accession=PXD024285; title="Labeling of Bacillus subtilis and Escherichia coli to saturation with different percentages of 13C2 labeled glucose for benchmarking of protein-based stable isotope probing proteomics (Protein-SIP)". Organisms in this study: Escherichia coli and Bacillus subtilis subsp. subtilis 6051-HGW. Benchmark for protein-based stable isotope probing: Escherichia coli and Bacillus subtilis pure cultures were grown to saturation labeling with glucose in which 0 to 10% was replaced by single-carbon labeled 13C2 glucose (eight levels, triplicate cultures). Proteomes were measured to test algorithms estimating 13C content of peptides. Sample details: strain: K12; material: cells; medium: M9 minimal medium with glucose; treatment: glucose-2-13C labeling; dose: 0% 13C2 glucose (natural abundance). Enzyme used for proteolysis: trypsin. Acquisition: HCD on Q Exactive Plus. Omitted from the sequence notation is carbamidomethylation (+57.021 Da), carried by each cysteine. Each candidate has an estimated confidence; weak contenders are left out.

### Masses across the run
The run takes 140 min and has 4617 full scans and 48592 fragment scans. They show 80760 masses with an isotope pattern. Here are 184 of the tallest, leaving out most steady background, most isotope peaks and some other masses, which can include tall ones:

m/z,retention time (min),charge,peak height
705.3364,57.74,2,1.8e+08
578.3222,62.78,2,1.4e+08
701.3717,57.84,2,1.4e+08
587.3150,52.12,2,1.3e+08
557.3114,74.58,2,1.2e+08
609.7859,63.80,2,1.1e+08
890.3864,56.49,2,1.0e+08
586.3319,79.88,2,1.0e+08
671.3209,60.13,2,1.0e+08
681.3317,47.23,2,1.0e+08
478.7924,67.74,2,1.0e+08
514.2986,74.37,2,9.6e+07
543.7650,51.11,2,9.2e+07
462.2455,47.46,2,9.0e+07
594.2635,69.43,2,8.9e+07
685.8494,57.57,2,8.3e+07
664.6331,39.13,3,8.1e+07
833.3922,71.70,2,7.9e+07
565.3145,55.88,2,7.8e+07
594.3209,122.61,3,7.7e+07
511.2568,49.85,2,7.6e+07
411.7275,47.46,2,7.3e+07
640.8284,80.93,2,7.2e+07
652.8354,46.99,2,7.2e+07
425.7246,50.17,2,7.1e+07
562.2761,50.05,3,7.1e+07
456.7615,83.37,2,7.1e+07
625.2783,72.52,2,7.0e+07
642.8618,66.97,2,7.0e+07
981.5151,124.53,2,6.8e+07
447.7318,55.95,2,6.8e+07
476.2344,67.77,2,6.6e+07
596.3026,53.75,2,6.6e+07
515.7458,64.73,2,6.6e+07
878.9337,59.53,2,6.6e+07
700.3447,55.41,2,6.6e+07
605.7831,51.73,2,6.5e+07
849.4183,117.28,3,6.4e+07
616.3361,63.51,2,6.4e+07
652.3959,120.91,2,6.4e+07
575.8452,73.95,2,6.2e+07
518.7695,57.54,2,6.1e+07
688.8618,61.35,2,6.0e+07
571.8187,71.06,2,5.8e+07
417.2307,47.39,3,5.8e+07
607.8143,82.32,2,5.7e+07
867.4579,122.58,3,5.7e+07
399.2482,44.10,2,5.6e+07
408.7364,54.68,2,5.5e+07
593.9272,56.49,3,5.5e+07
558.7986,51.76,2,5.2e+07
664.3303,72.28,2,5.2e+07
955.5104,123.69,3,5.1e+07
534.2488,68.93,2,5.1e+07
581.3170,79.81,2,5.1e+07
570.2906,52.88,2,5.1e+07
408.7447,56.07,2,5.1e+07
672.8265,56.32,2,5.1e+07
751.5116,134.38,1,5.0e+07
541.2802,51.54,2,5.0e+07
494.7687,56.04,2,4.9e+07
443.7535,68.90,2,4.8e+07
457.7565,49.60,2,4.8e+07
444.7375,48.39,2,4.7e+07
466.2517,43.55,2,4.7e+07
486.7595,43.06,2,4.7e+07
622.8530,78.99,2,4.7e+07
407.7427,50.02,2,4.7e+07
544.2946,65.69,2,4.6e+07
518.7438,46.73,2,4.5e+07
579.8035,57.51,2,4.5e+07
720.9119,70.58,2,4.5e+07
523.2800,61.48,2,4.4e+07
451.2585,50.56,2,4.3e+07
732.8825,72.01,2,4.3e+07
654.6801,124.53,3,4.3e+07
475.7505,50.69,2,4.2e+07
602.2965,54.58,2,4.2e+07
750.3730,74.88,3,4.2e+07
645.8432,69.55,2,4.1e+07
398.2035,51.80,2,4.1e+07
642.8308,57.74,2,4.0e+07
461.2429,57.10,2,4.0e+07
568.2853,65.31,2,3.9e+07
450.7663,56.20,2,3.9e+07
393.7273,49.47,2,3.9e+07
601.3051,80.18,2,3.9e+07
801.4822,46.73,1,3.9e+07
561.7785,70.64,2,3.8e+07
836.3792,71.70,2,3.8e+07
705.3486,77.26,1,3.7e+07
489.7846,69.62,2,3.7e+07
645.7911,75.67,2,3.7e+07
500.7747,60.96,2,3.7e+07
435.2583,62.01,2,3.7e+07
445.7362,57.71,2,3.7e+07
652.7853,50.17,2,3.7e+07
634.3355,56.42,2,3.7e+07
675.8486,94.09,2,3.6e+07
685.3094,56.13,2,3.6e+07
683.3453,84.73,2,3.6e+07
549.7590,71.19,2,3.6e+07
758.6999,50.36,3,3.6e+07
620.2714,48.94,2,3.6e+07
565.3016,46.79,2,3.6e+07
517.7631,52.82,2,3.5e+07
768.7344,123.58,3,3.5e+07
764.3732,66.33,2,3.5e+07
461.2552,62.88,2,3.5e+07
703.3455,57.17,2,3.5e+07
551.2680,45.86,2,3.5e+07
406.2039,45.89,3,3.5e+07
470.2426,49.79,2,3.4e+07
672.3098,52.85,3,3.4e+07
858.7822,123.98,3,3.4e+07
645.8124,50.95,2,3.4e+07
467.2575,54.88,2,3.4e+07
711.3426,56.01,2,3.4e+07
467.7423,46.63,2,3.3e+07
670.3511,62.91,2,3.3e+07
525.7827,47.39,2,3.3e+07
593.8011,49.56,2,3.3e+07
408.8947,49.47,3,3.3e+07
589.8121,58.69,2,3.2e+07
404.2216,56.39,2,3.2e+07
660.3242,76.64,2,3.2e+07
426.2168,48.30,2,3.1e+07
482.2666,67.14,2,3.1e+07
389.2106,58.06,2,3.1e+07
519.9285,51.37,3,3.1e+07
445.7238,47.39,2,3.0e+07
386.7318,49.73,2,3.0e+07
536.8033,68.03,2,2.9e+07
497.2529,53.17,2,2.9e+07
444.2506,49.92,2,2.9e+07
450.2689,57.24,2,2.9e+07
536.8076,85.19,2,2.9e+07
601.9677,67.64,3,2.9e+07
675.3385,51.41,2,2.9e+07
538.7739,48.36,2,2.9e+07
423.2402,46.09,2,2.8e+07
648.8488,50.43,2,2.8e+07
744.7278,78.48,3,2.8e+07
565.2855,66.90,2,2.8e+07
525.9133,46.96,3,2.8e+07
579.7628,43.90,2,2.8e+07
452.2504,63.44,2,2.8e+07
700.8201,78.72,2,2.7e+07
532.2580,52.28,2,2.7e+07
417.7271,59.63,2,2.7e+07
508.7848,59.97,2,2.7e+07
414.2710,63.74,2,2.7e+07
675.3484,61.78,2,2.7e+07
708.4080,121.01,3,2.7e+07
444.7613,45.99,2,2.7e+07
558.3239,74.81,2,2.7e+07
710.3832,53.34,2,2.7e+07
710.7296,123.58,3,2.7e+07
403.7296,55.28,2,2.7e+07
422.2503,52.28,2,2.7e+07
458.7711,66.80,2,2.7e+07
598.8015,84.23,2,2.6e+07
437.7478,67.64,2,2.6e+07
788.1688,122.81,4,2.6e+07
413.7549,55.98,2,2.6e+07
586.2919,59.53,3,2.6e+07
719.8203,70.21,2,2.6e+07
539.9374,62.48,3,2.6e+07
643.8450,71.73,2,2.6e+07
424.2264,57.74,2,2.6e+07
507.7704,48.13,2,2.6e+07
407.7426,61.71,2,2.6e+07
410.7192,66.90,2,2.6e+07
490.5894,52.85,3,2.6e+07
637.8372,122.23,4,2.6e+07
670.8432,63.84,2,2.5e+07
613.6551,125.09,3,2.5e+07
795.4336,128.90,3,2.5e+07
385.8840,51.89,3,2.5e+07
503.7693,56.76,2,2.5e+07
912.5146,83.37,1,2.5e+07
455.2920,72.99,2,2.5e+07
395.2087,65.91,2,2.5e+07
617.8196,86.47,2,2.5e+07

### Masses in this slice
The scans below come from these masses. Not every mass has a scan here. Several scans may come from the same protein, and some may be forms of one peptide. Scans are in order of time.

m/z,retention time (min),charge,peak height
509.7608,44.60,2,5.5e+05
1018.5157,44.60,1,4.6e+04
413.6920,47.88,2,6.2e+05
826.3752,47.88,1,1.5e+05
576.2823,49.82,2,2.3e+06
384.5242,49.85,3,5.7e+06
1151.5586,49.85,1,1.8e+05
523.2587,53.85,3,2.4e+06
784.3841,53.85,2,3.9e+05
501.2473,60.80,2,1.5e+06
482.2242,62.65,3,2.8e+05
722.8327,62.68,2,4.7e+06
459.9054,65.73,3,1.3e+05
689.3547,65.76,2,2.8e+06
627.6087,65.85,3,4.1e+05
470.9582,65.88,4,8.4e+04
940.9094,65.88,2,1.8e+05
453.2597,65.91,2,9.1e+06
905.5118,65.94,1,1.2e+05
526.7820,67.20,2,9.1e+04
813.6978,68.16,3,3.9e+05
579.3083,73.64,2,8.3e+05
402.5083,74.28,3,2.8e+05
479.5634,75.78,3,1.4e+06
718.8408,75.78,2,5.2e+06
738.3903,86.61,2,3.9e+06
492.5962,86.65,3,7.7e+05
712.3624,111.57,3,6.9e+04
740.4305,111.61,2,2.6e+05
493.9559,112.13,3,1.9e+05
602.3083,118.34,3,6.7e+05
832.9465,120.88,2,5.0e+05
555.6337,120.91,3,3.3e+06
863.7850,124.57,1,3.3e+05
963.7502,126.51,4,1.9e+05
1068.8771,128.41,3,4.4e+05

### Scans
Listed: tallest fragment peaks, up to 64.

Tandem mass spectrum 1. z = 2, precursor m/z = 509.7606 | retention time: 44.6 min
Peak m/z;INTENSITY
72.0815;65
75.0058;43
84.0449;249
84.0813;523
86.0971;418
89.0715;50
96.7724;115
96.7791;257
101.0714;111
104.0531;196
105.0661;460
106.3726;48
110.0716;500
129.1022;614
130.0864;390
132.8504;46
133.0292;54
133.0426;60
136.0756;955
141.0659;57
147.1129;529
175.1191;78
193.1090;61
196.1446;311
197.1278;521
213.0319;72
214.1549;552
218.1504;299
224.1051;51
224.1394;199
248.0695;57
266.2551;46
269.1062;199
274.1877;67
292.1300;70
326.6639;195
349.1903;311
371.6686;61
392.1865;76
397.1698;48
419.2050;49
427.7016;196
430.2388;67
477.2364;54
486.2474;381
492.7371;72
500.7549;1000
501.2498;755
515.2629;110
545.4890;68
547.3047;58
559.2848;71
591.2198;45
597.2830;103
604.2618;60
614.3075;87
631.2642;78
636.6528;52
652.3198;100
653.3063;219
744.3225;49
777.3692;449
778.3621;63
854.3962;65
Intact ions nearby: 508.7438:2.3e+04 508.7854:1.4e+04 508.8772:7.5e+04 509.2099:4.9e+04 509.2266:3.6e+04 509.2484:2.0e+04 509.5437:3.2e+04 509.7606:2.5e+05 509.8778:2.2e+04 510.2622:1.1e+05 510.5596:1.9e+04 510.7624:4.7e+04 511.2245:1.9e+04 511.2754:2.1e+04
Candidate: QLYQHMAK, 0.99
Source protein: Z-ring associated protein G (zapG, P0ADW5)
Matched peaks: 84.0449 imm. Q-NH3, 84.0813 imm. K-NH3, 86.0971 imm. L/I, 101.0714 a1, 104.0531 imm. M, 110.0716 imm. H, 129.1022 y1-H2O, 130.0864 y1-NH3, 136.0756 imm. Y, 147.1129 y1, 214.1549 a2, 218.1504 y2, 224.1394 b2-H2O, 269.1062 int HM, 292.1300 int YQ, 326.6639 b5-H2O^2, 349.1903 y3, 392.1865 b6-H2O^2, 427.7016 b7-H2O^2, 486.2474 y4, 500.7549 parent-H2O^2, 501.2498 parent-NH3^2, 515.2629 b4-H2O, 597.2830 y5-NH3, 614.3075 y5, 652.3198 b5-H2O, 653.3063 b5-NH3, 777.3692 y6, 854.3962 b7-H2O

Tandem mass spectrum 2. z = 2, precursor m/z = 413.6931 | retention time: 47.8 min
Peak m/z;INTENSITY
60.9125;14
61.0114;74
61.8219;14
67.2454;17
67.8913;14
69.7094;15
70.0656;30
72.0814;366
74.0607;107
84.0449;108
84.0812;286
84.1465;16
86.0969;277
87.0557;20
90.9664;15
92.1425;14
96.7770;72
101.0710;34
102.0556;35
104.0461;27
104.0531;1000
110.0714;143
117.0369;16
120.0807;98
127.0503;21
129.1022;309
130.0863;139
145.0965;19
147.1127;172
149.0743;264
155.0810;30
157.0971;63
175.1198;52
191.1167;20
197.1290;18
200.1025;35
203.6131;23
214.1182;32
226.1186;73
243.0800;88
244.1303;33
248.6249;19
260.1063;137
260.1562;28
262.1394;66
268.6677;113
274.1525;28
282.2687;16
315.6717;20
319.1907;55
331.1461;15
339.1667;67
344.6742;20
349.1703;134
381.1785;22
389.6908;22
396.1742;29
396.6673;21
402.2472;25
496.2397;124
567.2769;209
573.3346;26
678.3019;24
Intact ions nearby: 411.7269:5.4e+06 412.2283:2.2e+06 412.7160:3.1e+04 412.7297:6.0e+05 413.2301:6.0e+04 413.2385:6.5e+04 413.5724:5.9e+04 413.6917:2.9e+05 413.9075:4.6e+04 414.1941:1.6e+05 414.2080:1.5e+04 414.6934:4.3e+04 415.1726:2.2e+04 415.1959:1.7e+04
Candidate: MQAFSDK, 0.99
Source protein: Lipopolysaccharide export system protein LptA (lptA, P0ADV3)
Matched peaks: 84.0449 imm. Q-NH3, 84.0812 imm. K-NH3, 101.0710 imm. Q, 104.0531 imm. M, 120.0807 imm. F, 129.1022 y1-H2O, 130.0863 y1-NH3, 147.1127 y1, 200.1025 int QA, 243.0800 b2-NH3, 244.1303 y2-H2O, 248.6249 y4^2, 260.1063 b2, 262.1394 y2, 331.1461 b3, 339.1667 y6-H2O^2, 349.1703 y3, 496.2397 y4, 567.2769 y5, 678.3019 y6-NH3

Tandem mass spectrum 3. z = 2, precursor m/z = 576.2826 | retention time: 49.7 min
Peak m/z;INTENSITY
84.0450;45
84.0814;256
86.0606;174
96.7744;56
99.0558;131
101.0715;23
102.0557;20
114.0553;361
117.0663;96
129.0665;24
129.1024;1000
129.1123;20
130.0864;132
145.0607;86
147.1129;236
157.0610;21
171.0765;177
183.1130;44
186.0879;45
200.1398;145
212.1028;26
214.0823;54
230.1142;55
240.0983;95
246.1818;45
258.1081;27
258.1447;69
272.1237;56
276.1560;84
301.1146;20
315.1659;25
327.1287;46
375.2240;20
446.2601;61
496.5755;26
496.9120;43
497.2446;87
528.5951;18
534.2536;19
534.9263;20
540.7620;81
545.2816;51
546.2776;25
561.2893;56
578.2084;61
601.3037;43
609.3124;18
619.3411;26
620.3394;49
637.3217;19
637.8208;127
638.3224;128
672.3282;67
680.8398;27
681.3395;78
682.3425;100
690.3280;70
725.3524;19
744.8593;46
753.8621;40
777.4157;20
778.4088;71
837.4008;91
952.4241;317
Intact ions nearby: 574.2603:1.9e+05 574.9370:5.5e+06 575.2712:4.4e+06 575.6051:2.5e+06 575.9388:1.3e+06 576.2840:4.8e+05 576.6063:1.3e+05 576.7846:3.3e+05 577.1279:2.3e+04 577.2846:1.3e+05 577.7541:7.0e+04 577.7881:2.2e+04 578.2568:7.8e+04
Candidate: AKDFEDAVEK, 0.99
Source protein: Bifunctional aldehyde-alcohol dehydrogenase AdhE (adhE, P0A9Q8)
Matched peaks: 84.0450 imm. E-H2O, 84.0814 imm. K-NH3, 102.0557 imm. E, 129.1024 y1-H2O, 130.0864 y1-NH3, 147.1129 y1, 183.1130 b2-NH3, 200.1398 b2, 258.1447 y2-H2O, 276.1560 y2, 315.1659 b3, 375.2240 y3, 446.2601 y4, 540.7620 y9^2, 561.2893 y5, 672.3282 y6-H2O, 690.3280 y6, 837.4008 y7, 952.4241 y8

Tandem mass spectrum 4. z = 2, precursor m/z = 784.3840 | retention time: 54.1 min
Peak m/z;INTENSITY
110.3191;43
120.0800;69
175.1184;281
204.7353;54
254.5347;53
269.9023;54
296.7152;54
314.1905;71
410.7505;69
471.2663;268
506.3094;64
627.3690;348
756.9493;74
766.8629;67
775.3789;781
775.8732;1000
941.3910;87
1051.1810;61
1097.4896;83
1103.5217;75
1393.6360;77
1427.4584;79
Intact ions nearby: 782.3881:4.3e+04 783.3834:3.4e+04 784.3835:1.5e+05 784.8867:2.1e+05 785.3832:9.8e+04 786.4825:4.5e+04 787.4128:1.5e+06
Candidate: QTAFSQYDRPQAR, 0.90
Source protein: Bifunctional aldehyde-alcohol dehydrogenase AdhE (adhE, P0A9Q8)
Matched peaks: 120.0800 imm. F, 175.1184 y1, 471.2663 y4, 627.3690 y5, 775.3789 parent-H2O^2, 775.8732 parent-NH3^2, 941.3910 b8, 1097.4896 b9, 1103.5217 y9-NH3, 1393.6360 b12

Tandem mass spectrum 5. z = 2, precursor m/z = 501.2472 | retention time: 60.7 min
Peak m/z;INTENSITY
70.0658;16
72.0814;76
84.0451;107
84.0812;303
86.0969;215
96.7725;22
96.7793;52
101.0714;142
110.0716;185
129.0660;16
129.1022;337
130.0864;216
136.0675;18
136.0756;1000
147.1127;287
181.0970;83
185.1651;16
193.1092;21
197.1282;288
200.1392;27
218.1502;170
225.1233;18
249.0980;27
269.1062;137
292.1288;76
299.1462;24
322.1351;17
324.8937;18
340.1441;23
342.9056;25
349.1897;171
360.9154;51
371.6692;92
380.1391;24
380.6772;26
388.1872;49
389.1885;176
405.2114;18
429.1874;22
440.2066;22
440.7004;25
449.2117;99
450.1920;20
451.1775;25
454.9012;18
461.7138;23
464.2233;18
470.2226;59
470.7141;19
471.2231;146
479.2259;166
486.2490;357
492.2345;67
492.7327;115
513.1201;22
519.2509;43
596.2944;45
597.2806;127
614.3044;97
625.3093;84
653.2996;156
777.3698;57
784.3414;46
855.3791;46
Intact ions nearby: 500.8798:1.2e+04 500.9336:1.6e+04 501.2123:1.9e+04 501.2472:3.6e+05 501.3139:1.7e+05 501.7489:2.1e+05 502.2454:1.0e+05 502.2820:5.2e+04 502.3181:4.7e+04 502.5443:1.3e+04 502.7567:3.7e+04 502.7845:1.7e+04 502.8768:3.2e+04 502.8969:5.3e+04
Against scan 1, the neutral mass is about 17.03 Da lighter. The peaks in common include that scan's y1, y2, y3, y4, y5 and y6.
Candidate: (-17.03)-QLYQHMAK, 0.99
Source protein: Z-ring associated protein G (zapG, P0ADW5)
Matched peaks: 84.0451 a1, 84.0812 imm. K-NH3, 86.0969 imm. L/I, 101.0714 imm. Q, 110.0716 imm. H, 129.1022 y1-H2O, 130.0864 y1-NH3, 136.0756 imm. Y, 147.1127 y1, 197.1282 a2, 200.1392 y2-H2O, 218.1502 y2, 225.1233 b2, 269.1062 int HM, 292.1288 int YQ, 299.1462 y5-NH3^2, 340.1441 int HMA, 349.1897 y3, 380.6772 y6-NH3^2, 388.1872 b3, 389.1885 y6^2, 405.2114 int LYQ, 429.1874 int YQH, 486.2490 y4, 492.7327 parent-NH3^2, 597.2806 y5-NH3, 614.3044 y5, 625.3093 a5, 653.2996 b5, 777.3698 y6, 784.3414 b6, 855.3791 b7

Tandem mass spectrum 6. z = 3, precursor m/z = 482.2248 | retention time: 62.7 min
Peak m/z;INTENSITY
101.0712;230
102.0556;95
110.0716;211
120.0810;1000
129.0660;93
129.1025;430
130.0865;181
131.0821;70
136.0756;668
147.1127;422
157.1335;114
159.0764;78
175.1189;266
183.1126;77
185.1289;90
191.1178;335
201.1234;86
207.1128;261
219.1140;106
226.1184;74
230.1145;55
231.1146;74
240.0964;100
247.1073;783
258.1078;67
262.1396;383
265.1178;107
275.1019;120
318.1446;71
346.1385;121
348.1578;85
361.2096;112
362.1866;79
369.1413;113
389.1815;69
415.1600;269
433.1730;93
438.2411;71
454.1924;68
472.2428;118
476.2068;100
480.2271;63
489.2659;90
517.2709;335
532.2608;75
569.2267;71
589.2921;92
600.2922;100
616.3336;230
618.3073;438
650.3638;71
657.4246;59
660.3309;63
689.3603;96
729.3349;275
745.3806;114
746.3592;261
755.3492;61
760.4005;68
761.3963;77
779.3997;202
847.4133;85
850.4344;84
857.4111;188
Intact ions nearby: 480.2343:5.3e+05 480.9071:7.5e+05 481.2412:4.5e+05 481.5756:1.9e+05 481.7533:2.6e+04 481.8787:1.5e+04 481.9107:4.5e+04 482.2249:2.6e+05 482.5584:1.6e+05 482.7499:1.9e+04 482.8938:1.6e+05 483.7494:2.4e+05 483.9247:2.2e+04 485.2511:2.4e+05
Candidate: EYASFTQEQVDK, 0.99
Source protein: Bifunctional aldehyde-alcohol dehydrogenase AdhE (adhE, P0A9Q8)
Matched peaks: 101.0712 imm. Q, 102.0556 a1, 120.0810 imm. F, 129.1025 y1-H2O, 130.0865 y1-NH3, 131.0821 int AS-CO, 136.0756 imm. Y, 147.1127 y1, 159.0764 int AS, 230.1145 int TQ, 240.0964 int QE-H2O, 258.1078 int QE, 262.1396 y2, 265.1178 a2, 275.1019 b2-H2O, 346.1385 b3-H2O, 361.2096 y3, 433.1730 b4-H2O, 472.2428 y4-NH3, 489.2659 y4, 532.2608 y9-H2O^2, 600.2922 y5-H2O, 618.3073 y5, 729.3349 y6-NH3, 746.3592 y6, 847.4133 y7

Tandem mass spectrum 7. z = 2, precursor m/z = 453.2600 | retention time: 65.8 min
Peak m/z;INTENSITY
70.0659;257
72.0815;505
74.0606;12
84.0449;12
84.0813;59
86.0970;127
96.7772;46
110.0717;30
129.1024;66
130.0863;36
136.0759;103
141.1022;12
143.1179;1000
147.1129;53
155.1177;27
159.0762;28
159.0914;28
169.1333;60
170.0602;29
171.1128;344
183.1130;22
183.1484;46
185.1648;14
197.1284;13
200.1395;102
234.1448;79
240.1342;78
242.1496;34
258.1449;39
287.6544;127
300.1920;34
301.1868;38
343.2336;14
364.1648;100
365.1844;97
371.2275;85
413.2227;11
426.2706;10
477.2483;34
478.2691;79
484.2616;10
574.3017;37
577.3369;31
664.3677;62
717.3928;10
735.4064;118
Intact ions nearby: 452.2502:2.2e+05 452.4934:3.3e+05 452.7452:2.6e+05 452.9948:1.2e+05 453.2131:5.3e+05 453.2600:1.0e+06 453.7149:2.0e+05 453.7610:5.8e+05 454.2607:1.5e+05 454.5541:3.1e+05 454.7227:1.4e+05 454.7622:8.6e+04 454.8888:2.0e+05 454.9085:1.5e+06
Candidate: AVASVLMSK, 0.99
Source protein: Bifunctional aldehyde-alcohol dehydrogenase AdhE (adhE, P0A9Q8)
Matched peaks: 72.0815 imm. V, 84.0813 imm. K-NH3, 86.0970 imm. L/I, 129.1024 y1-H2O, 130.0863 y1-NH3, 143.1179 a2, 147.1129 y1, 159.0762 int AS, 171.1128 b2, 234.1448 y2, 240.1342 int VAS-H2O, 242.1496 b3, 258.1449 int VAS, 300.1920 int SVL, 365.1844 y3, 371.2275 int ASVL, 478.2691 y4, 577.3369 y5, 664.3677 y6, 717.3928 y7-H2O, 735.4064 y7

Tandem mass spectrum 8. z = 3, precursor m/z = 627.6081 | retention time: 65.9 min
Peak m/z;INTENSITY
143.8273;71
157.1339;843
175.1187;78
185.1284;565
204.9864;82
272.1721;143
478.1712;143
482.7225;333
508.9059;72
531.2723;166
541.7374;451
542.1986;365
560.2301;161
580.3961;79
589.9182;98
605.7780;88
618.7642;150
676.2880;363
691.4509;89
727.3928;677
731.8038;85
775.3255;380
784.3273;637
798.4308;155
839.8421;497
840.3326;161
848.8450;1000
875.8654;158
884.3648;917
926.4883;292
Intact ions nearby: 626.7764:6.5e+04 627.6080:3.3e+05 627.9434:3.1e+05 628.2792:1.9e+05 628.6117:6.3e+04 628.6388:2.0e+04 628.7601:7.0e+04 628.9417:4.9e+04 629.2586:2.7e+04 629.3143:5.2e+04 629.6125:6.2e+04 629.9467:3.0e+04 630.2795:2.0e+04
Candidate: LAESEASNDQAPVQMPR plus a calcium ion in place of two protons (+37.947 Da), site not determined, 0.90
Source protein: Z-ring associated protein G (zapG, P0ADW5)
Matched peaks: 157.1339 a2, 175.1187 y1, 185.1284 b2, 272.1721 y2, 531.2723 y4, 589.9182 y16^3, 676.2880 y12^2, 727.3928 y6, 731.8038 y13-H2O^2, 775.3255 y14-H2O^2, 784.3273 y14^2, 798.4308 y7, 839.8421 y15-H2O^2, 840.3326 y15-NH3^2, 848.8450 y15^2, 884.3648 y16^2, 926.4883 y8

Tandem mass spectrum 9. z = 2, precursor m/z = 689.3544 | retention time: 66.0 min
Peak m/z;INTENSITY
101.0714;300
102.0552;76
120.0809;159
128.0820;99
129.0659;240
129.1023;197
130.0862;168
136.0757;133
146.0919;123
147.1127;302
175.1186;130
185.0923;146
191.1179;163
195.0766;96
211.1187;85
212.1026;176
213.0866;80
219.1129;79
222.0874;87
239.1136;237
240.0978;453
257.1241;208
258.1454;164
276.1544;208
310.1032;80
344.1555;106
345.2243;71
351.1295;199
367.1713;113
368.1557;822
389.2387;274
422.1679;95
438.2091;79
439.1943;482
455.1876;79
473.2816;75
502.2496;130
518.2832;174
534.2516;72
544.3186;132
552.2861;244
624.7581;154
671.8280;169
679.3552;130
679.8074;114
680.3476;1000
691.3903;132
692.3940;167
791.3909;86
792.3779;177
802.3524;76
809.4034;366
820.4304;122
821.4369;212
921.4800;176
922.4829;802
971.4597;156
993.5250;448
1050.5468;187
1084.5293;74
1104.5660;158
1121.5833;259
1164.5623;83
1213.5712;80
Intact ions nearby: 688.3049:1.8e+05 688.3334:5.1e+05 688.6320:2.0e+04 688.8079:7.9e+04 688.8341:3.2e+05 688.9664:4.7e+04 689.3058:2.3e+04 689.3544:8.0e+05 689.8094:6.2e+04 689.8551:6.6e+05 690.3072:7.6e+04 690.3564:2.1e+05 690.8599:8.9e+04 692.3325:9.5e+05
Candidate: QQQALQYELEK, 0.99
Source protein: Z-ring associated protein G (zapG, P0ADW5)
Matched peaks: 101.0714 a1, 102.0552 imm. E, 129.1023 y1-H2O, 130.0862 y1-NH3, 136.0757 imm. Y, 147.1127 y1, 239.1136 b2-H2O, 240.0978 b2-NH3, 257.1241 b2, 258.1454 y2-H2O, 276.1544 y2, 367.1713 b3-H2O, 368.1557 b3-NH3, 389.2387 y3, 438.2091 b4-H2O, 439.1943 b4-NH3, 518.2832 y4, 534.2516 int LQYE, 679.3552 b6-H2O, 680.3476 parent-H2O^2, 791.3909 y6-H2O, 792.3779 y6-NH3, 809.4034 y6, 922.4829 y7, 971.4597 b8-H2O, 993.5250 y8, 1104.5660 y9-NH3, 1121.5833 y9
Looks chimeric with: DPNQTEFAQAVR, 2+, precursor 688.33. Ions: 175.1186 y1, 213.0866 b2, 345.2243 y3, 455.1876 b4, 473.2816 y4, 544.3186 y5, 691.3903 y6, 820.4304 y7, 921.4800 y8

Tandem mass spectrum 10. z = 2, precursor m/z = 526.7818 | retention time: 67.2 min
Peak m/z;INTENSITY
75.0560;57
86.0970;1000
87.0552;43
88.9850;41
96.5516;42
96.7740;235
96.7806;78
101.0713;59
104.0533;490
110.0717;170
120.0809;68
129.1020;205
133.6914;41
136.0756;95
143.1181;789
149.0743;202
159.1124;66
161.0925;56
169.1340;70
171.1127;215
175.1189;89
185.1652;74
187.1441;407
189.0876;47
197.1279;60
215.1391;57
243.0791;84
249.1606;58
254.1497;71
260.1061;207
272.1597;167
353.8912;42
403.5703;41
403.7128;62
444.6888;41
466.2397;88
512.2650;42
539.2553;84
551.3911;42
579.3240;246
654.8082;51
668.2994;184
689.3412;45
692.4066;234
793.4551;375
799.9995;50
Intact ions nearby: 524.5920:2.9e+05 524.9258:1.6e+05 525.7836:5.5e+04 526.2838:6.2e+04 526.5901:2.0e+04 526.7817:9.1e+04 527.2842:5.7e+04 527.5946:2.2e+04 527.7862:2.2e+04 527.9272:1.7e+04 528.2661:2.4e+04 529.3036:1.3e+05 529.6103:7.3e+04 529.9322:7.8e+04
Candidate: MQTLIYQR, 0.99
Source protein: D-alanyl-D-alanine-carboxypeptidase/endopeptidase AmpH (ampH, P0AD71)
Matched peaks: 86.0970 imm. L/I, 101.0713 imm. Q, 104.0533 imm. M, 136.0756 imm. Y, 175.1189 y1, 187.1441 int TL-CO, 197.1279 int TL-H2O, 215.1391 int TL, 243.0791 b2-NH3, 260.1061 b2, 466.2397 y3, 579.3240 y4, 692.4066 y5, 793.4551 y6

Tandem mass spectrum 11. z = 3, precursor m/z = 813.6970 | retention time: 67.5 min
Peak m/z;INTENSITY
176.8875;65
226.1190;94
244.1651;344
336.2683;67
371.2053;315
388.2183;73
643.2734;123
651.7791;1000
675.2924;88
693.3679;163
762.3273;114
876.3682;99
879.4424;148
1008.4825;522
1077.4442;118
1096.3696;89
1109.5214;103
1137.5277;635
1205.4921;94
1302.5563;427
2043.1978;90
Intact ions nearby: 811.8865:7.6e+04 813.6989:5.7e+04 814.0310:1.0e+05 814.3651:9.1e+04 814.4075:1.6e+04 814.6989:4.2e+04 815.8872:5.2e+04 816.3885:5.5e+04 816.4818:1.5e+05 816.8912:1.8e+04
Candidate: DVRPPAGWEEPGASNNSGDNGSPK at M+1, 0.90
Source protein: ATP-dependent zinc metalloprotease FtsH (ftsH, P0AAI3)
Matched peaks: 226.1190 b4-NH3^2, 244.1651 y2, 371.2053 b3, 388.2183 y4, 693.3679 b7, 879.4424 b8, 1008.4825 b9, 1137.5277 b10

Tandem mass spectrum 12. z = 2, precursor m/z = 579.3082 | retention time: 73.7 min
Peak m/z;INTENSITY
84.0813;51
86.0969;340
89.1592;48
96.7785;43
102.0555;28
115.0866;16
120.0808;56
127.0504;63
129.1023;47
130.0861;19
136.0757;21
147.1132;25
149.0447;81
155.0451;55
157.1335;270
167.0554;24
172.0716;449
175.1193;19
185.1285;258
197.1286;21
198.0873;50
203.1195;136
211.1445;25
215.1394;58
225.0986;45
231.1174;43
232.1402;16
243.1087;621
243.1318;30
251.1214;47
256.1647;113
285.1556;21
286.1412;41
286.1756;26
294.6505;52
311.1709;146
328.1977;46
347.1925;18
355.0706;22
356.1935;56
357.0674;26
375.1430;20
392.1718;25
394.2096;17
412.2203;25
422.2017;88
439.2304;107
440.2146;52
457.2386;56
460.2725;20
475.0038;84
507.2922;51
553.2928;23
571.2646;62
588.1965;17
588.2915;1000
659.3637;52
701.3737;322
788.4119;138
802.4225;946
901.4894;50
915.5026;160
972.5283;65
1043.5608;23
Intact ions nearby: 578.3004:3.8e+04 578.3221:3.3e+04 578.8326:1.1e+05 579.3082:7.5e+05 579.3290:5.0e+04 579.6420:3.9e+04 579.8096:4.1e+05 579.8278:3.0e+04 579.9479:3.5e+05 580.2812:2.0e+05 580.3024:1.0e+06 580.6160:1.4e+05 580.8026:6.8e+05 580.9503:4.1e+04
Candidate: GNAITLPVCGR, 0.99
Source protein: Protein SopB (sopB, P62559)
Matched peaks: 86.0969 imm. L/I, 155.0451 b2-NH3, 157.1335 int AI-CO, 172.0716 b2, 175.1193 y1, 185.1285 int AI, 197.1286 int PV, 211.1445 int LP, 215.1394 int IT, 225.0986 b3-H2O, 232.1402 y2, 243.1087 b3, 286.1412 y5-NH3^2, 286.1756 int AIT, 294.6505 y5^2, 328.1977 a4, 356.1935 b4, 375.1430 y3-NH3, 392.1718 y3, 439.2304 b5-H2O, 440.2146 b5-NH3, 457.2386 b5, 553.2928 b6-NH3, 571.2646 y5-NH3, 588.2915 y5, 701.3737 y6, 802.4225 y7, 915.5026 y8

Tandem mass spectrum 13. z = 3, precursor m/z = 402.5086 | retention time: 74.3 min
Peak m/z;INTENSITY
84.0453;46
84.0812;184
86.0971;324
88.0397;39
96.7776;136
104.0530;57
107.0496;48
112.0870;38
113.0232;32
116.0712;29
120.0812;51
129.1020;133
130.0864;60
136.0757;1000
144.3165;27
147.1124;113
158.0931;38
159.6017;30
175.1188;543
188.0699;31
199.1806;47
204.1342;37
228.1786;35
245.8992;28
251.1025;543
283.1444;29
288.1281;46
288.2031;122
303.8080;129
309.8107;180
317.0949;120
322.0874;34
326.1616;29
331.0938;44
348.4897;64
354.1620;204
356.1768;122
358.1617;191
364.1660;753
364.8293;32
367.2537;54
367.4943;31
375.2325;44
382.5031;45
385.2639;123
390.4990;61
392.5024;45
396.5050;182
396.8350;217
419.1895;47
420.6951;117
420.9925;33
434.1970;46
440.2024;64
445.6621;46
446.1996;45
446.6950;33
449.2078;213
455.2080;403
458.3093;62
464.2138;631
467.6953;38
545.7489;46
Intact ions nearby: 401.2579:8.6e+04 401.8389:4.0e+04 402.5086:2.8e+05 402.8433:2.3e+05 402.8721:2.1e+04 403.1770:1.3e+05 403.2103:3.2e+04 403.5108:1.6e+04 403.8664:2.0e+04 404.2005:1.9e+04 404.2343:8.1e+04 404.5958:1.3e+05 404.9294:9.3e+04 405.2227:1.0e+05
Candidate: DYSEGASGLLR with a calcium ion in place of two protons (+37.947 Da); the site is not settled, 0.90
Source protein: Z-ring associated protein G (zapG, P0ADW5)
Matched peaks: 86.0971 imm. L/I, 88.0397 a1, 112.0870 imm. R-NH3, 136.0757 imm. Y, 158.0931 y1-NH3, 175.1188 y1, 251.1025 a2, 288.2031 y2, 309.8107 y9^3, 364.1660 y10^3, 396.5050 parent-H2O^3, 396.8350 parent-NH3^3, 420.6951 y8^2, 455.2080 y9-H2O^2, 458.3093 y4, 464.2138 y9^2, 545.7489 y10^2

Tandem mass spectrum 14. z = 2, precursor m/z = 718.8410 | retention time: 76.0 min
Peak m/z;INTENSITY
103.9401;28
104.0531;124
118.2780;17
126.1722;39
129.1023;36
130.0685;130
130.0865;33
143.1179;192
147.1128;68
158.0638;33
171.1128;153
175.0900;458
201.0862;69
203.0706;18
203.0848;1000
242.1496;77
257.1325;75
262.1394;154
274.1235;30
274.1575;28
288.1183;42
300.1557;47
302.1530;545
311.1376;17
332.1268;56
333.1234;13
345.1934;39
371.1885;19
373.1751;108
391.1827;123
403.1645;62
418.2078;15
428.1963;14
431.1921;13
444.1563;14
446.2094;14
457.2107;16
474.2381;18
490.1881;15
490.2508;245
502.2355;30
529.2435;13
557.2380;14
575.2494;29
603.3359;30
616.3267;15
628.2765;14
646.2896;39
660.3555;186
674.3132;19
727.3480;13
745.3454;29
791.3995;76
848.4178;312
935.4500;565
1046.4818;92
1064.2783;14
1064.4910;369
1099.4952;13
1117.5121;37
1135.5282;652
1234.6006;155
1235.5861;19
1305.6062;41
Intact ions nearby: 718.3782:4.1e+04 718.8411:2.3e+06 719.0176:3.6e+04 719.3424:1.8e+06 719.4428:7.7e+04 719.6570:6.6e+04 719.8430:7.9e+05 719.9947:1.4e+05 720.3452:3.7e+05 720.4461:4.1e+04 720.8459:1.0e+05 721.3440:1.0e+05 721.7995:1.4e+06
Candidate: MAVAESGMGIVEDK, 0.99
Source protein: Bifunctional aldehyde-alcohol dehydrogenase AdhE (adhE, P0A9Q8)
Matched peaks: 104.0531 imm. M, 129.1023 y1-H2O, 130.0865 y1-NH3, 143.1179 int AV-CO, 147.1128 y1, 171.1128 int AV, 175.0900 a2, 201.0862 int AE, 203.0848 b2, 242.1496 int AVA, 262.1394 y2, 274.1575 a3, 288.1183 int AES, 300.1557 int VAE, 302.1530 b3, 333.1234 int SGMG, 373.1751 y3-H2O, 391.1827 y3, 474.2381 a5, 490.2508 y4, 502.2355 b5, 603.3359 y5, 628.2765 b7-H2O, 646.2896 b7, 660.3555 y6, 791.3995 y7, 848.4178 y8, 935.4500 y9, 1064.4910 y10, 1117.5121 y11-H2O, 1135.5282 y11, 1234.6006 y12

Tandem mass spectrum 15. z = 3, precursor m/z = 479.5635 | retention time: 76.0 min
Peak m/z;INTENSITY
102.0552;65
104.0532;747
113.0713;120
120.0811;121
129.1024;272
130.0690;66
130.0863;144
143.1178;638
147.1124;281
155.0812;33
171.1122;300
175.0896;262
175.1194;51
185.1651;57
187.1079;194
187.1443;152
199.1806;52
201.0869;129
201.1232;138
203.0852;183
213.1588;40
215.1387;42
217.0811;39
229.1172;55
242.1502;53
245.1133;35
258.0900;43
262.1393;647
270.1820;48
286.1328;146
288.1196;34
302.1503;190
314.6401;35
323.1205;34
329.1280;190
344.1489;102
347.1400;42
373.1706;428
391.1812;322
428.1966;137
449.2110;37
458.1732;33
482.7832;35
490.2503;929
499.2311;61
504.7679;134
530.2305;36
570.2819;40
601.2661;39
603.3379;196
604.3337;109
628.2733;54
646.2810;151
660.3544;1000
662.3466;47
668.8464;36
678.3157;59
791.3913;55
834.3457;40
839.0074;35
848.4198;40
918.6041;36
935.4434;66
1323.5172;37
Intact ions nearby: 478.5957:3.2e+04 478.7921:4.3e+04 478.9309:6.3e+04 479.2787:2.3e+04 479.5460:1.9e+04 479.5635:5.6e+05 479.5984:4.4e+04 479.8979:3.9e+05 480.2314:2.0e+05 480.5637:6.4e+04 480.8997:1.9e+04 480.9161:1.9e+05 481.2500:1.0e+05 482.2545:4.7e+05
Same neutral mass as scan 14, in a different charge state and at about the same time. The peaks in common include that scan's y2, y3, y4, y5, y6, y7, y8 and y9.
Candidate: MAVAESGMGIVEDK, 0.99
Source protein: Bifunctional aldehyde-alcohol dehydrogenase AdhE (adhE, P0A9Q8)
Matched peaks: 102.0552 imm. E, 104.0532 imm. M, 129.1024 y1-H2O, 130.0863 y1-NH3, 143.1178 int AV-CO, 147.1124 y1, 171.1122 int AV, 175.0896 a2, 185.1651 int IV-CO, 201.0869 int AE, 201.1232 int VE-CO, 203.0852 b2, 213.1588 int IV, 217.0811 int ES, 229.1172 int VE, 242.1502 int AVA, 245.1133 y2-NH3, 262.1393 y2, 270.1820 int GIV, 288.1196 int AES, 302.1503 b3, 373.1706 y3-H2O, 391.1812 y3, 490.2503 y4, 603.3379 y5, 628.2733 b7-H2O, 646.2810 b7, 660.3544 y6, 791.3913 y7, 834.3457 b9, 848.4198 y8, 935.4434 y9

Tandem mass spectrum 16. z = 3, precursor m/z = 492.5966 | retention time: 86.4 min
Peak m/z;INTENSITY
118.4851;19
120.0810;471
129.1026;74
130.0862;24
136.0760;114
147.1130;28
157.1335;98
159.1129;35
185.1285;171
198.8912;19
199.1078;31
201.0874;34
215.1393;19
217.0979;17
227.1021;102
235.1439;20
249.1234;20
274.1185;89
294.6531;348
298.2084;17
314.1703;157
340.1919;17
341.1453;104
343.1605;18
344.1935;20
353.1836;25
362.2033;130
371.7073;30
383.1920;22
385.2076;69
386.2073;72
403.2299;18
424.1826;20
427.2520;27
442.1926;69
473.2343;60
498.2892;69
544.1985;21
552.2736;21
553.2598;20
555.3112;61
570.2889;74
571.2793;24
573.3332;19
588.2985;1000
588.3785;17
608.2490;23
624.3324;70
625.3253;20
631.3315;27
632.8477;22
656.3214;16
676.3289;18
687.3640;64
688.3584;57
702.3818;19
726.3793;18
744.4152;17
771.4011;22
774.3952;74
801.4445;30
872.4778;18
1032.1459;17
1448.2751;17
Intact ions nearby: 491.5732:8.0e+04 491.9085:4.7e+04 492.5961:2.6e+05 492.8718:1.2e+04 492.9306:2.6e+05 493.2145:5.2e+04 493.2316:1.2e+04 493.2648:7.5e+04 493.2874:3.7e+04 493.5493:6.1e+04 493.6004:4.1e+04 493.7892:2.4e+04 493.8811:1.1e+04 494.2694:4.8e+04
Candidate: IAELAGFSVPENTK, 0.99
Source protein: Bifunctional aldehyde-alcohol dehydrogenase AdhE (adhE, P0A9Q8)
Matched peaks: 120.0810 imm. F, 129.1026 y1-H2O, 130.0862 y1-NH3, 147.1130 y1, 157.1335 a2, 185.1285 b2, 199.1078 int PE-CO, 201.0874 int AE, 227.1021 int PE, 294.6531 y5^2, 314.1703 b3, 341.1453 int PEN, 344.1935 y3-H2O, 362.2033 y3, 385.2076 int AELA, 427.2520 b4, 442.1926 int PENT, 473.2343 y4-H2O, 498.2892 b5, 555.3112 b6, 570.2889 y5-H2O, 571.2793 y5-NH3, 588.2985 y5, 687.3640 y6, 702.3818 b7, 771.4011 b8-H2O, 774.3952 y7

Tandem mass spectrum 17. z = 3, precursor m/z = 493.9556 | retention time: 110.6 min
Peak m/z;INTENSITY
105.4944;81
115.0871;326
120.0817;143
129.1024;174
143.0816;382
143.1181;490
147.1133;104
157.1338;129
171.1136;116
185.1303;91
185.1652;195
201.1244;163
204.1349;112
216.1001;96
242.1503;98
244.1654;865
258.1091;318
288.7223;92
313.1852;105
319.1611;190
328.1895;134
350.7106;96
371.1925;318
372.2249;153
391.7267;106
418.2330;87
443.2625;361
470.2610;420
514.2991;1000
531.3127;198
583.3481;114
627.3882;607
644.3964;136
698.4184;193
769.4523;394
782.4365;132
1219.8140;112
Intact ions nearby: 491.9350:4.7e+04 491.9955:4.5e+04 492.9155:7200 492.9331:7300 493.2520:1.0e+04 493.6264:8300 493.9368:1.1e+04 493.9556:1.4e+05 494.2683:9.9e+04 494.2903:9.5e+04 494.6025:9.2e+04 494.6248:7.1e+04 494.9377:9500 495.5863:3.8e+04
Candidate: AADIVLQAAIAAGAPK, 0.99
Source protein: Bifunctional aldehyde-alcohol dehydrogenase AdhE (adhE, P0A9Q8)
Matched peaks: 115.0871 a2, 129.1024 y1-H2O, 143.0816 b2, 147.1133 y1, 157.1338 int AI-CO, 185.1303 int AI, 242.1503 int LQ, 244.1654 y2, 258.1091 b3, 313.1852 int LQA, 328.1895 int DIV, 371.1925 b4, 372.2249 y4, 443.2625 y5, 470.2610 b5, 514.2991 y6, 583.3481 b6, 627.3882 y7, 698.4184 y8, 769.4523 y9, 782.4365 b8
Looks chimeric with: GLDSSYTLILVDGK, 3+, precursor 494.27. Ions: 171.1136 b2, 204.1349 y2, 319.1611 y3, 418.2330 y4, 531.3127 y5, 644.3964 y6

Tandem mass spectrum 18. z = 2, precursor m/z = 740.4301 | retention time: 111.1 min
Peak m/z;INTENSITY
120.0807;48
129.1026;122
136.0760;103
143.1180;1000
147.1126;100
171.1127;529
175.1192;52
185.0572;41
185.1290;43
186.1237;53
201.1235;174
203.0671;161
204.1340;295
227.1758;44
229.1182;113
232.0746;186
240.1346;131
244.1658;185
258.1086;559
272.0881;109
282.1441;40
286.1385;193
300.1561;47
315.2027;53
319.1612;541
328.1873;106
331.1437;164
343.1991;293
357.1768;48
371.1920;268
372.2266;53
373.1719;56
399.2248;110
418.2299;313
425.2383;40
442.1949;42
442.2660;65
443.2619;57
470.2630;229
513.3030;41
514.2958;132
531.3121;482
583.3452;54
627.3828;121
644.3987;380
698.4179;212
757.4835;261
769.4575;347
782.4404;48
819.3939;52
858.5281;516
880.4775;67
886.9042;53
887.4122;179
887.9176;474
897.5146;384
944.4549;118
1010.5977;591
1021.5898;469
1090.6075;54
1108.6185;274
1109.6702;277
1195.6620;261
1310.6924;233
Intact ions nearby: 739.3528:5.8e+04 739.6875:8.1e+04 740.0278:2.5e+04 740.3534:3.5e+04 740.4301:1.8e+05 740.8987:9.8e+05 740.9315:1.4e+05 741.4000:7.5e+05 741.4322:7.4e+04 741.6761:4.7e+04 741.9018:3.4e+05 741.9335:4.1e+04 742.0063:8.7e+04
The same neutral mass as scan 17, at another charge. Recurring here: that scan's y1, y2, y4, y5, y6, y7, y8 and y9.
Candidate: AADIVLQAAIAAGAPK, 0.99
Source protein: Bifunctional aldehyde-alcohol dehydrogenase AdhE (adhE, P0A9Q8)
Matched peaks: 129.1026 y1-H2O, 147.1126 y1, 244.1658 y2, 258.1086 b3, 300.1561 int ADI, 315.2027 y3, 328.1873 int DIV, 343.1991 a4, 371.1920 b4, 372.2266 y4, 399.2248 int ADIV, 442.2660 a5, 443.2619 y5, 470.2630 b5, 514.2958 y6, 583.3452 b6, 627.3828 y7, 698.4179 y8, 769.4575 y9, 782.4404 b8, 897.5146 y10, 1010.5977 y11, 1109.6702 y12
Looks chimeric with: GLDSSYTLILVDGK, 2+, precursor 740.90. Ions: 171.1127 b2, 204.1340 y2, 286.1385 b3, 319.1612 y3, 373.1719 b4, 418.2299 y4, 531.3121 y5, 644.3987 y6, 757.4835 y7, 858.5281 y8, 1021.5898 y9, 1108.6185 y10, 1195.6620 y11, 1310.6924 y12

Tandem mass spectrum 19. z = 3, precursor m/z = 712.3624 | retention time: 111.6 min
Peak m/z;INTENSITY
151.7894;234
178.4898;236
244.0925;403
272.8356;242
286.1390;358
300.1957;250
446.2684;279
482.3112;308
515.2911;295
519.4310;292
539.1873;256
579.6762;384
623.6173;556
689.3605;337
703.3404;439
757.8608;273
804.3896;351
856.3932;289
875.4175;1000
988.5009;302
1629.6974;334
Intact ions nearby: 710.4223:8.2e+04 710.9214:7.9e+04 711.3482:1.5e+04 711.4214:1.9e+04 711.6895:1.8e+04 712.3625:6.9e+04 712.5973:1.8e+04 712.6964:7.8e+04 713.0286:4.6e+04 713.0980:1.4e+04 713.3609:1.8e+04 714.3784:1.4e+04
Candidate: LQNEFAGNISALADAENISR at M+2, 0.90
Source protein: Protein SopB (sopB, P62559)
Matched peaks: 689.3605 y6, 703.3404 b6, 804.3896 y7, 856.3932 b8-H2O, 875.4175 y8, 988.5009 y9

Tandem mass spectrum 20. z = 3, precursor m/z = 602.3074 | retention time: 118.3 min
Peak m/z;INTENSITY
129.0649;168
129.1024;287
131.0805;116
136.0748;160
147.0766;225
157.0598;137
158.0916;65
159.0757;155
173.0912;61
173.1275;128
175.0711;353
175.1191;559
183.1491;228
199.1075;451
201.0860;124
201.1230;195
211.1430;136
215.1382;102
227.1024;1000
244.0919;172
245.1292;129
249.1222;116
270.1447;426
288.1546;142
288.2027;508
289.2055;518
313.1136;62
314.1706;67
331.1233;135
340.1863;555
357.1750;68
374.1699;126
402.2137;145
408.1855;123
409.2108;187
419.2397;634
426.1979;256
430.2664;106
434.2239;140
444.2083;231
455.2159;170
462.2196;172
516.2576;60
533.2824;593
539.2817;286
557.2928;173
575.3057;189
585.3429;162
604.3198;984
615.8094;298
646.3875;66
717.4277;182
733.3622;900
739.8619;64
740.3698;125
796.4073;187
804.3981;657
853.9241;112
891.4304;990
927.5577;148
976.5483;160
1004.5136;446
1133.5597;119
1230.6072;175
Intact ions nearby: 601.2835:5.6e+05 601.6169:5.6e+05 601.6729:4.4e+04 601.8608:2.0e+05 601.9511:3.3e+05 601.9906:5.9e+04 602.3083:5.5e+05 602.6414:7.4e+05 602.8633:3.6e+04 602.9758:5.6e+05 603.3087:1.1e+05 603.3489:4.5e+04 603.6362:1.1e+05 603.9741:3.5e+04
Candidate: SSSSLLPELSAEANPFR, 0.99
Source protein: Z-ring associated protein G (zapG, P0ADW5)
Matched peaks: 131.0805 int SA-CO, 147.0766 a2, 157.0598 b2-H2O, 158.0916 y1-NH3, 159.0757 int SA, 173.0912 int AE-CO, 173.1275 int SL-CO, 175.0711 b2, 175.1191 y1, 183.1491 int LP-CO, 199.1075 int PE-CO, 201.0860 int AE, 201.1230 int SL, 211.1430 int LP, 227.1024 int PE, 244.0919 b3-H2O, 245.1292 int PF, 270.1447 int SSL-H2O, 288.1546 int SSL, 331.1233 b4-H2O, 340.1863 int LPE, 402.2137 y3-NH3, 419.2397 y3, 434.2239 a5, 444.2083 b5-H2O, 462.2196 b5, 516.2576 y4-NH3, 533.2824 y4, 557.2928 b6-H2O, 575.3057 b6, 604.3198 y5, 615.8094 y11^2, 733.3622 y6, 804.3981 y7, 891.4304 y8, 1004.5136 y9, 1133.5597 y10, 1230.6072 y11

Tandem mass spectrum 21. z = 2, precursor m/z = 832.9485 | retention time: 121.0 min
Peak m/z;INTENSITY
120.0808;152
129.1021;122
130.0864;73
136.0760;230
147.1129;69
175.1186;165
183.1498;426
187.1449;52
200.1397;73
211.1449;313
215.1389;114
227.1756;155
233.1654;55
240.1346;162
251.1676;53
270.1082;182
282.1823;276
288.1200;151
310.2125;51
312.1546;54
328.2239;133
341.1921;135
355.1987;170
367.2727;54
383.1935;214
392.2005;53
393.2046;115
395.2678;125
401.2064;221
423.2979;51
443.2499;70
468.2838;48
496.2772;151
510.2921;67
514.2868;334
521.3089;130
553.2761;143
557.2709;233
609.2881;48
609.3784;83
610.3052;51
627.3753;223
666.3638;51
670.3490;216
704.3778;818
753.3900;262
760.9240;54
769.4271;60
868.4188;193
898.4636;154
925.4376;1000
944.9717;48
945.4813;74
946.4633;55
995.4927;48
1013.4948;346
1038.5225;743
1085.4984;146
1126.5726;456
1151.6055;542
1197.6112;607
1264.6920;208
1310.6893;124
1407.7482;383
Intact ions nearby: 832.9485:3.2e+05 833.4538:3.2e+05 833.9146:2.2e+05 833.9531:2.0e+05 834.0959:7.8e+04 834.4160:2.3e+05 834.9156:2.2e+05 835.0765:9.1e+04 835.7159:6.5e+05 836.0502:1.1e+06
Candidate: GSLPIALDEVITDGHK, 0.99
Source protein: Bifunctional aldehyde-alcohol dehydrogenase AdhE (adhE, P0A9Q8)
Matched peaks: 129.1021 y1-H2O, 130.0864 y1-NH3, 147.1129 y1, 240.1346 b3-H2O, 282.1823 int PIA, 341.1921 y3, 355.1987 b4, 395.2678 int LPIA, 443.2499 int EVIT, 468.2838 b5, 510.2921 int PIALD, 521.3089 b6-H2O, 557.2709 y5, 670.3490 y6, 704.3778 y13^2, 760.9240 y14^2, 769.4271 y7, 898.4636 y8, 995.4927 y9-H2O, 1013.4948 y9, 1126.5726 y10, 1197.6112 y11, 1310.6893 y12, 1407.7482 y13

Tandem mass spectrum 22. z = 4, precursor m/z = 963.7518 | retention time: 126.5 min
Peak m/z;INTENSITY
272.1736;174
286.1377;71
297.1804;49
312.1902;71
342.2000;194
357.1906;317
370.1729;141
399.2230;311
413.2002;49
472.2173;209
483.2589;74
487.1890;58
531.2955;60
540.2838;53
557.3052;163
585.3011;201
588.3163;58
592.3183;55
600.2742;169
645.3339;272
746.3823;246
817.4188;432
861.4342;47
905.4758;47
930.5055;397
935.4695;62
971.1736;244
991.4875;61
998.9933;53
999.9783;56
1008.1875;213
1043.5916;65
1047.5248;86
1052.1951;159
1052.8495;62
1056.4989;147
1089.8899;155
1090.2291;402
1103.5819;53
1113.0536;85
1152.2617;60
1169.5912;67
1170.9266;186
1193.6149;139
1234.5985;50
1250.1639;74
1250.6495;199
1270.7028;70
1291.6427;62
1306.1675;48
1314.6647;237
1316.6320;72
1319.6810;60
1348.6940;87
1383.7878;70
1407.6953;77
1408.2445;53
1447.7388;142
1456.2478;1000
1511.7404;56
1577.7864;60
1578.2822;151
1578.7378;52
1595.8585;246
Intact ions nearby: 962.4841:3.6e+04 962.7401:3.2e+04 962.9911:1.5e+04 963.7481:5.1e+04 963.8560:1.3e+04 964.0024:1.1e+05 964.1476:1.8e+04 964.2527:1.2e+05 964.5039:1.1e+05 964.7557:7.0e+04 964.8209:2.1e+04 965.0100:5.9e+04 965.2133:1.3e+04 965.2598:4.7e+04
Candidate: DLIGWIDQPSVELSNALMHHPDINLILATGGPGMVK, 0.99
Source protein: Bifunctional aldehyde-alcohol dehydrogenase AdhE (adhE, P0A9Q8)
Matched peaks: 342.2000 b3, 357.1906 int IGW, 399.2230 b4, 413.2002 int PSVE, 472.2173 int GWID, 531.2955 y5, 557.3052 a5, 585.3011 b5, 588.3163 y6, 645.3339 y7, 746.3823 y8, 817.4188 y9, 861.4342 b23^3, 930.5055 y10, 971.1736 y28^3, 1043.5916 y11, 1052.1951 y30^3, 1089.8899 y31^3, 1090.2291 y31^3 13C, 1170.9266 y33^3, 1193.6149 y23^2, 1250.1639 y24^2, 1270.7028 y13, 1291.6427 b23^2, 1306.1675 y25-NH3^2, 1314.6647 y25^2, 1383.7878 y14, 1447.7388 y28-NH3^2, 1456.2478 y28^2, 1511.7404 y29-NH3^2, 1577.7864 y30^2, 1578.2822 y30^2 13C, 1595.8585 y16

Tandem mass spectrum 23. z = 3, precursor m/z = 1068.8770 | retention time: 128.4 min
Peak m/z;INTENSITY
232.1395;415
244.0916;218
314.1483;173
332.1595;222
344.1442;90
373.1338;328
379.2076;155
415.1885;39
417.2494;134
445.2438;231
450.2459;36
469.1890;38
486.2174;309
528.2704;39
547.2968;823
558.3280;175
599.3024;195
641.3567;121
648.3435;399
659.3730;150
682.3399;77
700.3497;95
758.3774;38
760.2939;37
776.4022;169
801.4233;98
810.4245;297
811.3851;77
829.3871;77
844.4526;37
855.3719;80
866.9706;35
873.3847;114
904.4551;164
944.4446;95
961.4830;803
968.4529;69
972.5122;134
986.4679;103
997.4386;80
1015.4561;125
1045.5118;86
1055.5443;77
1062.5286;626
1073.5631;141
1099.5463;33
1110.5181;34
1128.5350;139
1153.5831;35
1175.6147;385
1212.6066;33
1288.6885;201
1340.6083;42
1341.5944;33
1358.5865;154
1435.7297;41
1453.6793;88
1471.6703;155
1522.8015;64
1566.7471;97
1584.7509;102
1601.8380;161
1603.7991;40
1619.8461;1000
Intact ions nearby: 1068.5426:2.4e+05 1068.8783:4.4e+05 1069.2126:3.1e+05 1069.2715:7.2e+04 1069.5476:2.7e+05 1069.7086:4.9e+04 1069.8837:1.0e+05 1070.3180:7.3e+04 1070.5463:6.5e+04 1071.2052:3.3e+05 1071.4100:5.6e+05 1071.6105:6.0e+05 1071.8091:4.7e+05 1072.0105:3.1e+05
Candidate: DQELLTEDALDDLIPSFLLTGQQTPAFGR at M+1, 0.99
Source protein: Protein SopB (sopB, P62559)
Matched peaks: 232.1395 y2, 244.0916 b2, 314.1483 int PSF-H2O, 332.1595 int PSF, 344.1442 int LDD, 373.1338 b3, 379.2076 y3, 415.1885 int TGQQ, 445.2438 int IPSF, 450.2459 y4, 469.1890 b4-NH3, 486.2174 b4, 547.2968 y5, 558.3280 int PSFLL, 599.3024 b5, 648.3435 y6, 659.3730 int PSFLLT, 682.3399 b6-H2O, 700.3497 b6, 776.4022 y7, 801.4233 y15-H2O^2, 810.4245 y15^2, 811.3851 b7-H2O, 829.3871 b7, 866.9706 y16^2, 904.4551 y8, 944.4446 y9-NH3, 961.4830 y9, 972.5122 y18-NH3^2, 997.4386 b9-H2O, 1015.4561 b9, 1045.5118 y10-NH3, 1062.5286 y10, 1110.5181 b10-H2O, 1128.5350 b10, 1175.6147 y11, 1288.6885 y12, 1358.5865 b12, 1453.6793 b13-H2O, 1471.6703 b13, 1522.8015 y14, 1566.7471 b14-H2O, 1584.7509 b14, 1601.8380 y15-H2O, 1619.8461 y15

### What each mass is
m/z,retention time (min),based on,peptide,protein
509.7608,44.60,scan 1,QLYQHMAK,zapG
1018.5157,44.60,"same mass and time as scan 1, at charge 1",QLYQHMAK,zapG
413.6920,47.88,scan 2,MQAFSDK,lptA
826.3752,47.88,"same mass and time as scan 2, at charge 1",MQAFSDK,lptA
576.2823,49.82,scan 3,AKDFEDAVEK,adhE
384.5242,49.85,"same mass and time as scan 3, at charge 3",AKDFEDAVEK,adhE
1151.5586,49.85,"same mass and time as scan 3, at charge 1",AKDFEDAVEK,adhE
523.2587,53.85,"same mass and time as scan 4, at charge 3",QTAFSQYDRPQAR,adhE
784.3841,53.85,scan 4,QTAFSQYDRPQAR,adhE
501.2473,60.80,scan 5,(-17.03)-QLYQHMAK,zapG
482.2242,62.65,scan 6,EYASFTQEQVDK,adhE
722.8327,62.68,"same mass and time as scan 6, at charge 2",EYASFTQEQVDK,adhE
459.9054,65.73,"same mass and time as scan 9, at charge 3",QQQALQYELEK,zapG
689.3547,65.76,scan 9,QQQALQYELEK,zapG
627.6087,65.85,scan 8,LAESEASNDQAPVQMPR + a calcium ion in place of two protons (+37.947 Da) (site open),zapG
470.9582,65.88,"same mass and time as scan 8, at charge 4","LAESEASNDQAPVQMPR, carrying a calcium ion in place of two protons (+37.947 Da) at an undetermined site",zapG
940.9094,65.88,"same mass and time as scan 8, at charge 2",LAESEASNDQAPVQMPR with a calcium ion in place of two protons (+37.947 Da); the site is not settled,zapG
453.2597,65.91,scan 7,AVASVLMSK,adhE
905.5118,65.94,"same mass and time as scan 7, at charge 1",AVASVLMSK,adhE
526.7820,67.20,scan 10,MQTLIYQR,ampH
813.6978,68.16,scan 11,DVRPPAGWEEPGASNNSGDNGSPK at M+1,ftsH
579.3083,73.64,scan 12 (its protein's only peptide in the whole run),GNAITLPVCGR,sopB (rests on one peptide)
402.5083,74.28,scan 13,DYSEGASGLLR + a calcium ion in place of two protons (+37.947 Da) (site open),zapG
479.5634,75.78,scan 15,MAVAESGMGIVEDK,adhE
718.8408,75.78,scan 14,MAVAESGMGIVEDK,adhE
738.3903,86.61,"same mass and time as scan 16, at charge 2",IAELAGFSVPENTK,adhE
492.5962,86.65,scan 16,IAELAGFSVPENTK,adhE
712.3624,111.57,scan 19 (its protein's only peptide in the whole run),LQNEFAGNISALADAENISR at M+2,sopB (rests on one peptide)
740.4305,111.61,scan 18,AADIVLQAAIAAGAPK,adhE
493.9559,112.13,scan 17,AADIVLQAAIAAGAPK,adhE
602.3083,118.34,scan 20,SSSSLLPELSAEANPFR,zapG
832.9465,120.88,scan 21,GSLPIALDEVITDGHK,adhE
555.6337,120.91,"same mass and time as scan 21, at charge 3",GSLPIALDEVITDGHK,adhE
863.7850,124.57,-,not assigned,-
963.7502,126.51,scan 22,DLIGWIDQPSVELSNALMHHPDINLILATGGPGMVK,adhE
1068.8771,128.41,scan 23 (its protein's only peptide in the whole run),DQELLTEDALDDLIPSFLLTGQQTPAFGR at M+1,sopB (rests on one peptide)

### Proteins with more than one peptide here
- Scans 1, 5, 8, 9, 13 and 20: 5 peptides of Z-ring associated protein G (zapG, P0ADW5). These scans cover residues 30-40, 72-96 and 99-126 of its 132 residues.
- Scans 3, 4, 6, 7, 14, 15, 16, 17, 18, 21 and 22: 9 peptides of Bifunctional aldehyde-alcohol dehydrogenase AdhE (adhE, P0A9Q8). These scans cover residues 22-33, 52-65, 149-200, 230-238, 304-317, 346-355, 465-480 and 760-772 of its 891 residues.
- Scans 12, 19 and 23: 3 peptides of Protein SopB (sopB, P62559). These scans cover residues 43-53, 80-108 and 171-190 of its 323 residues.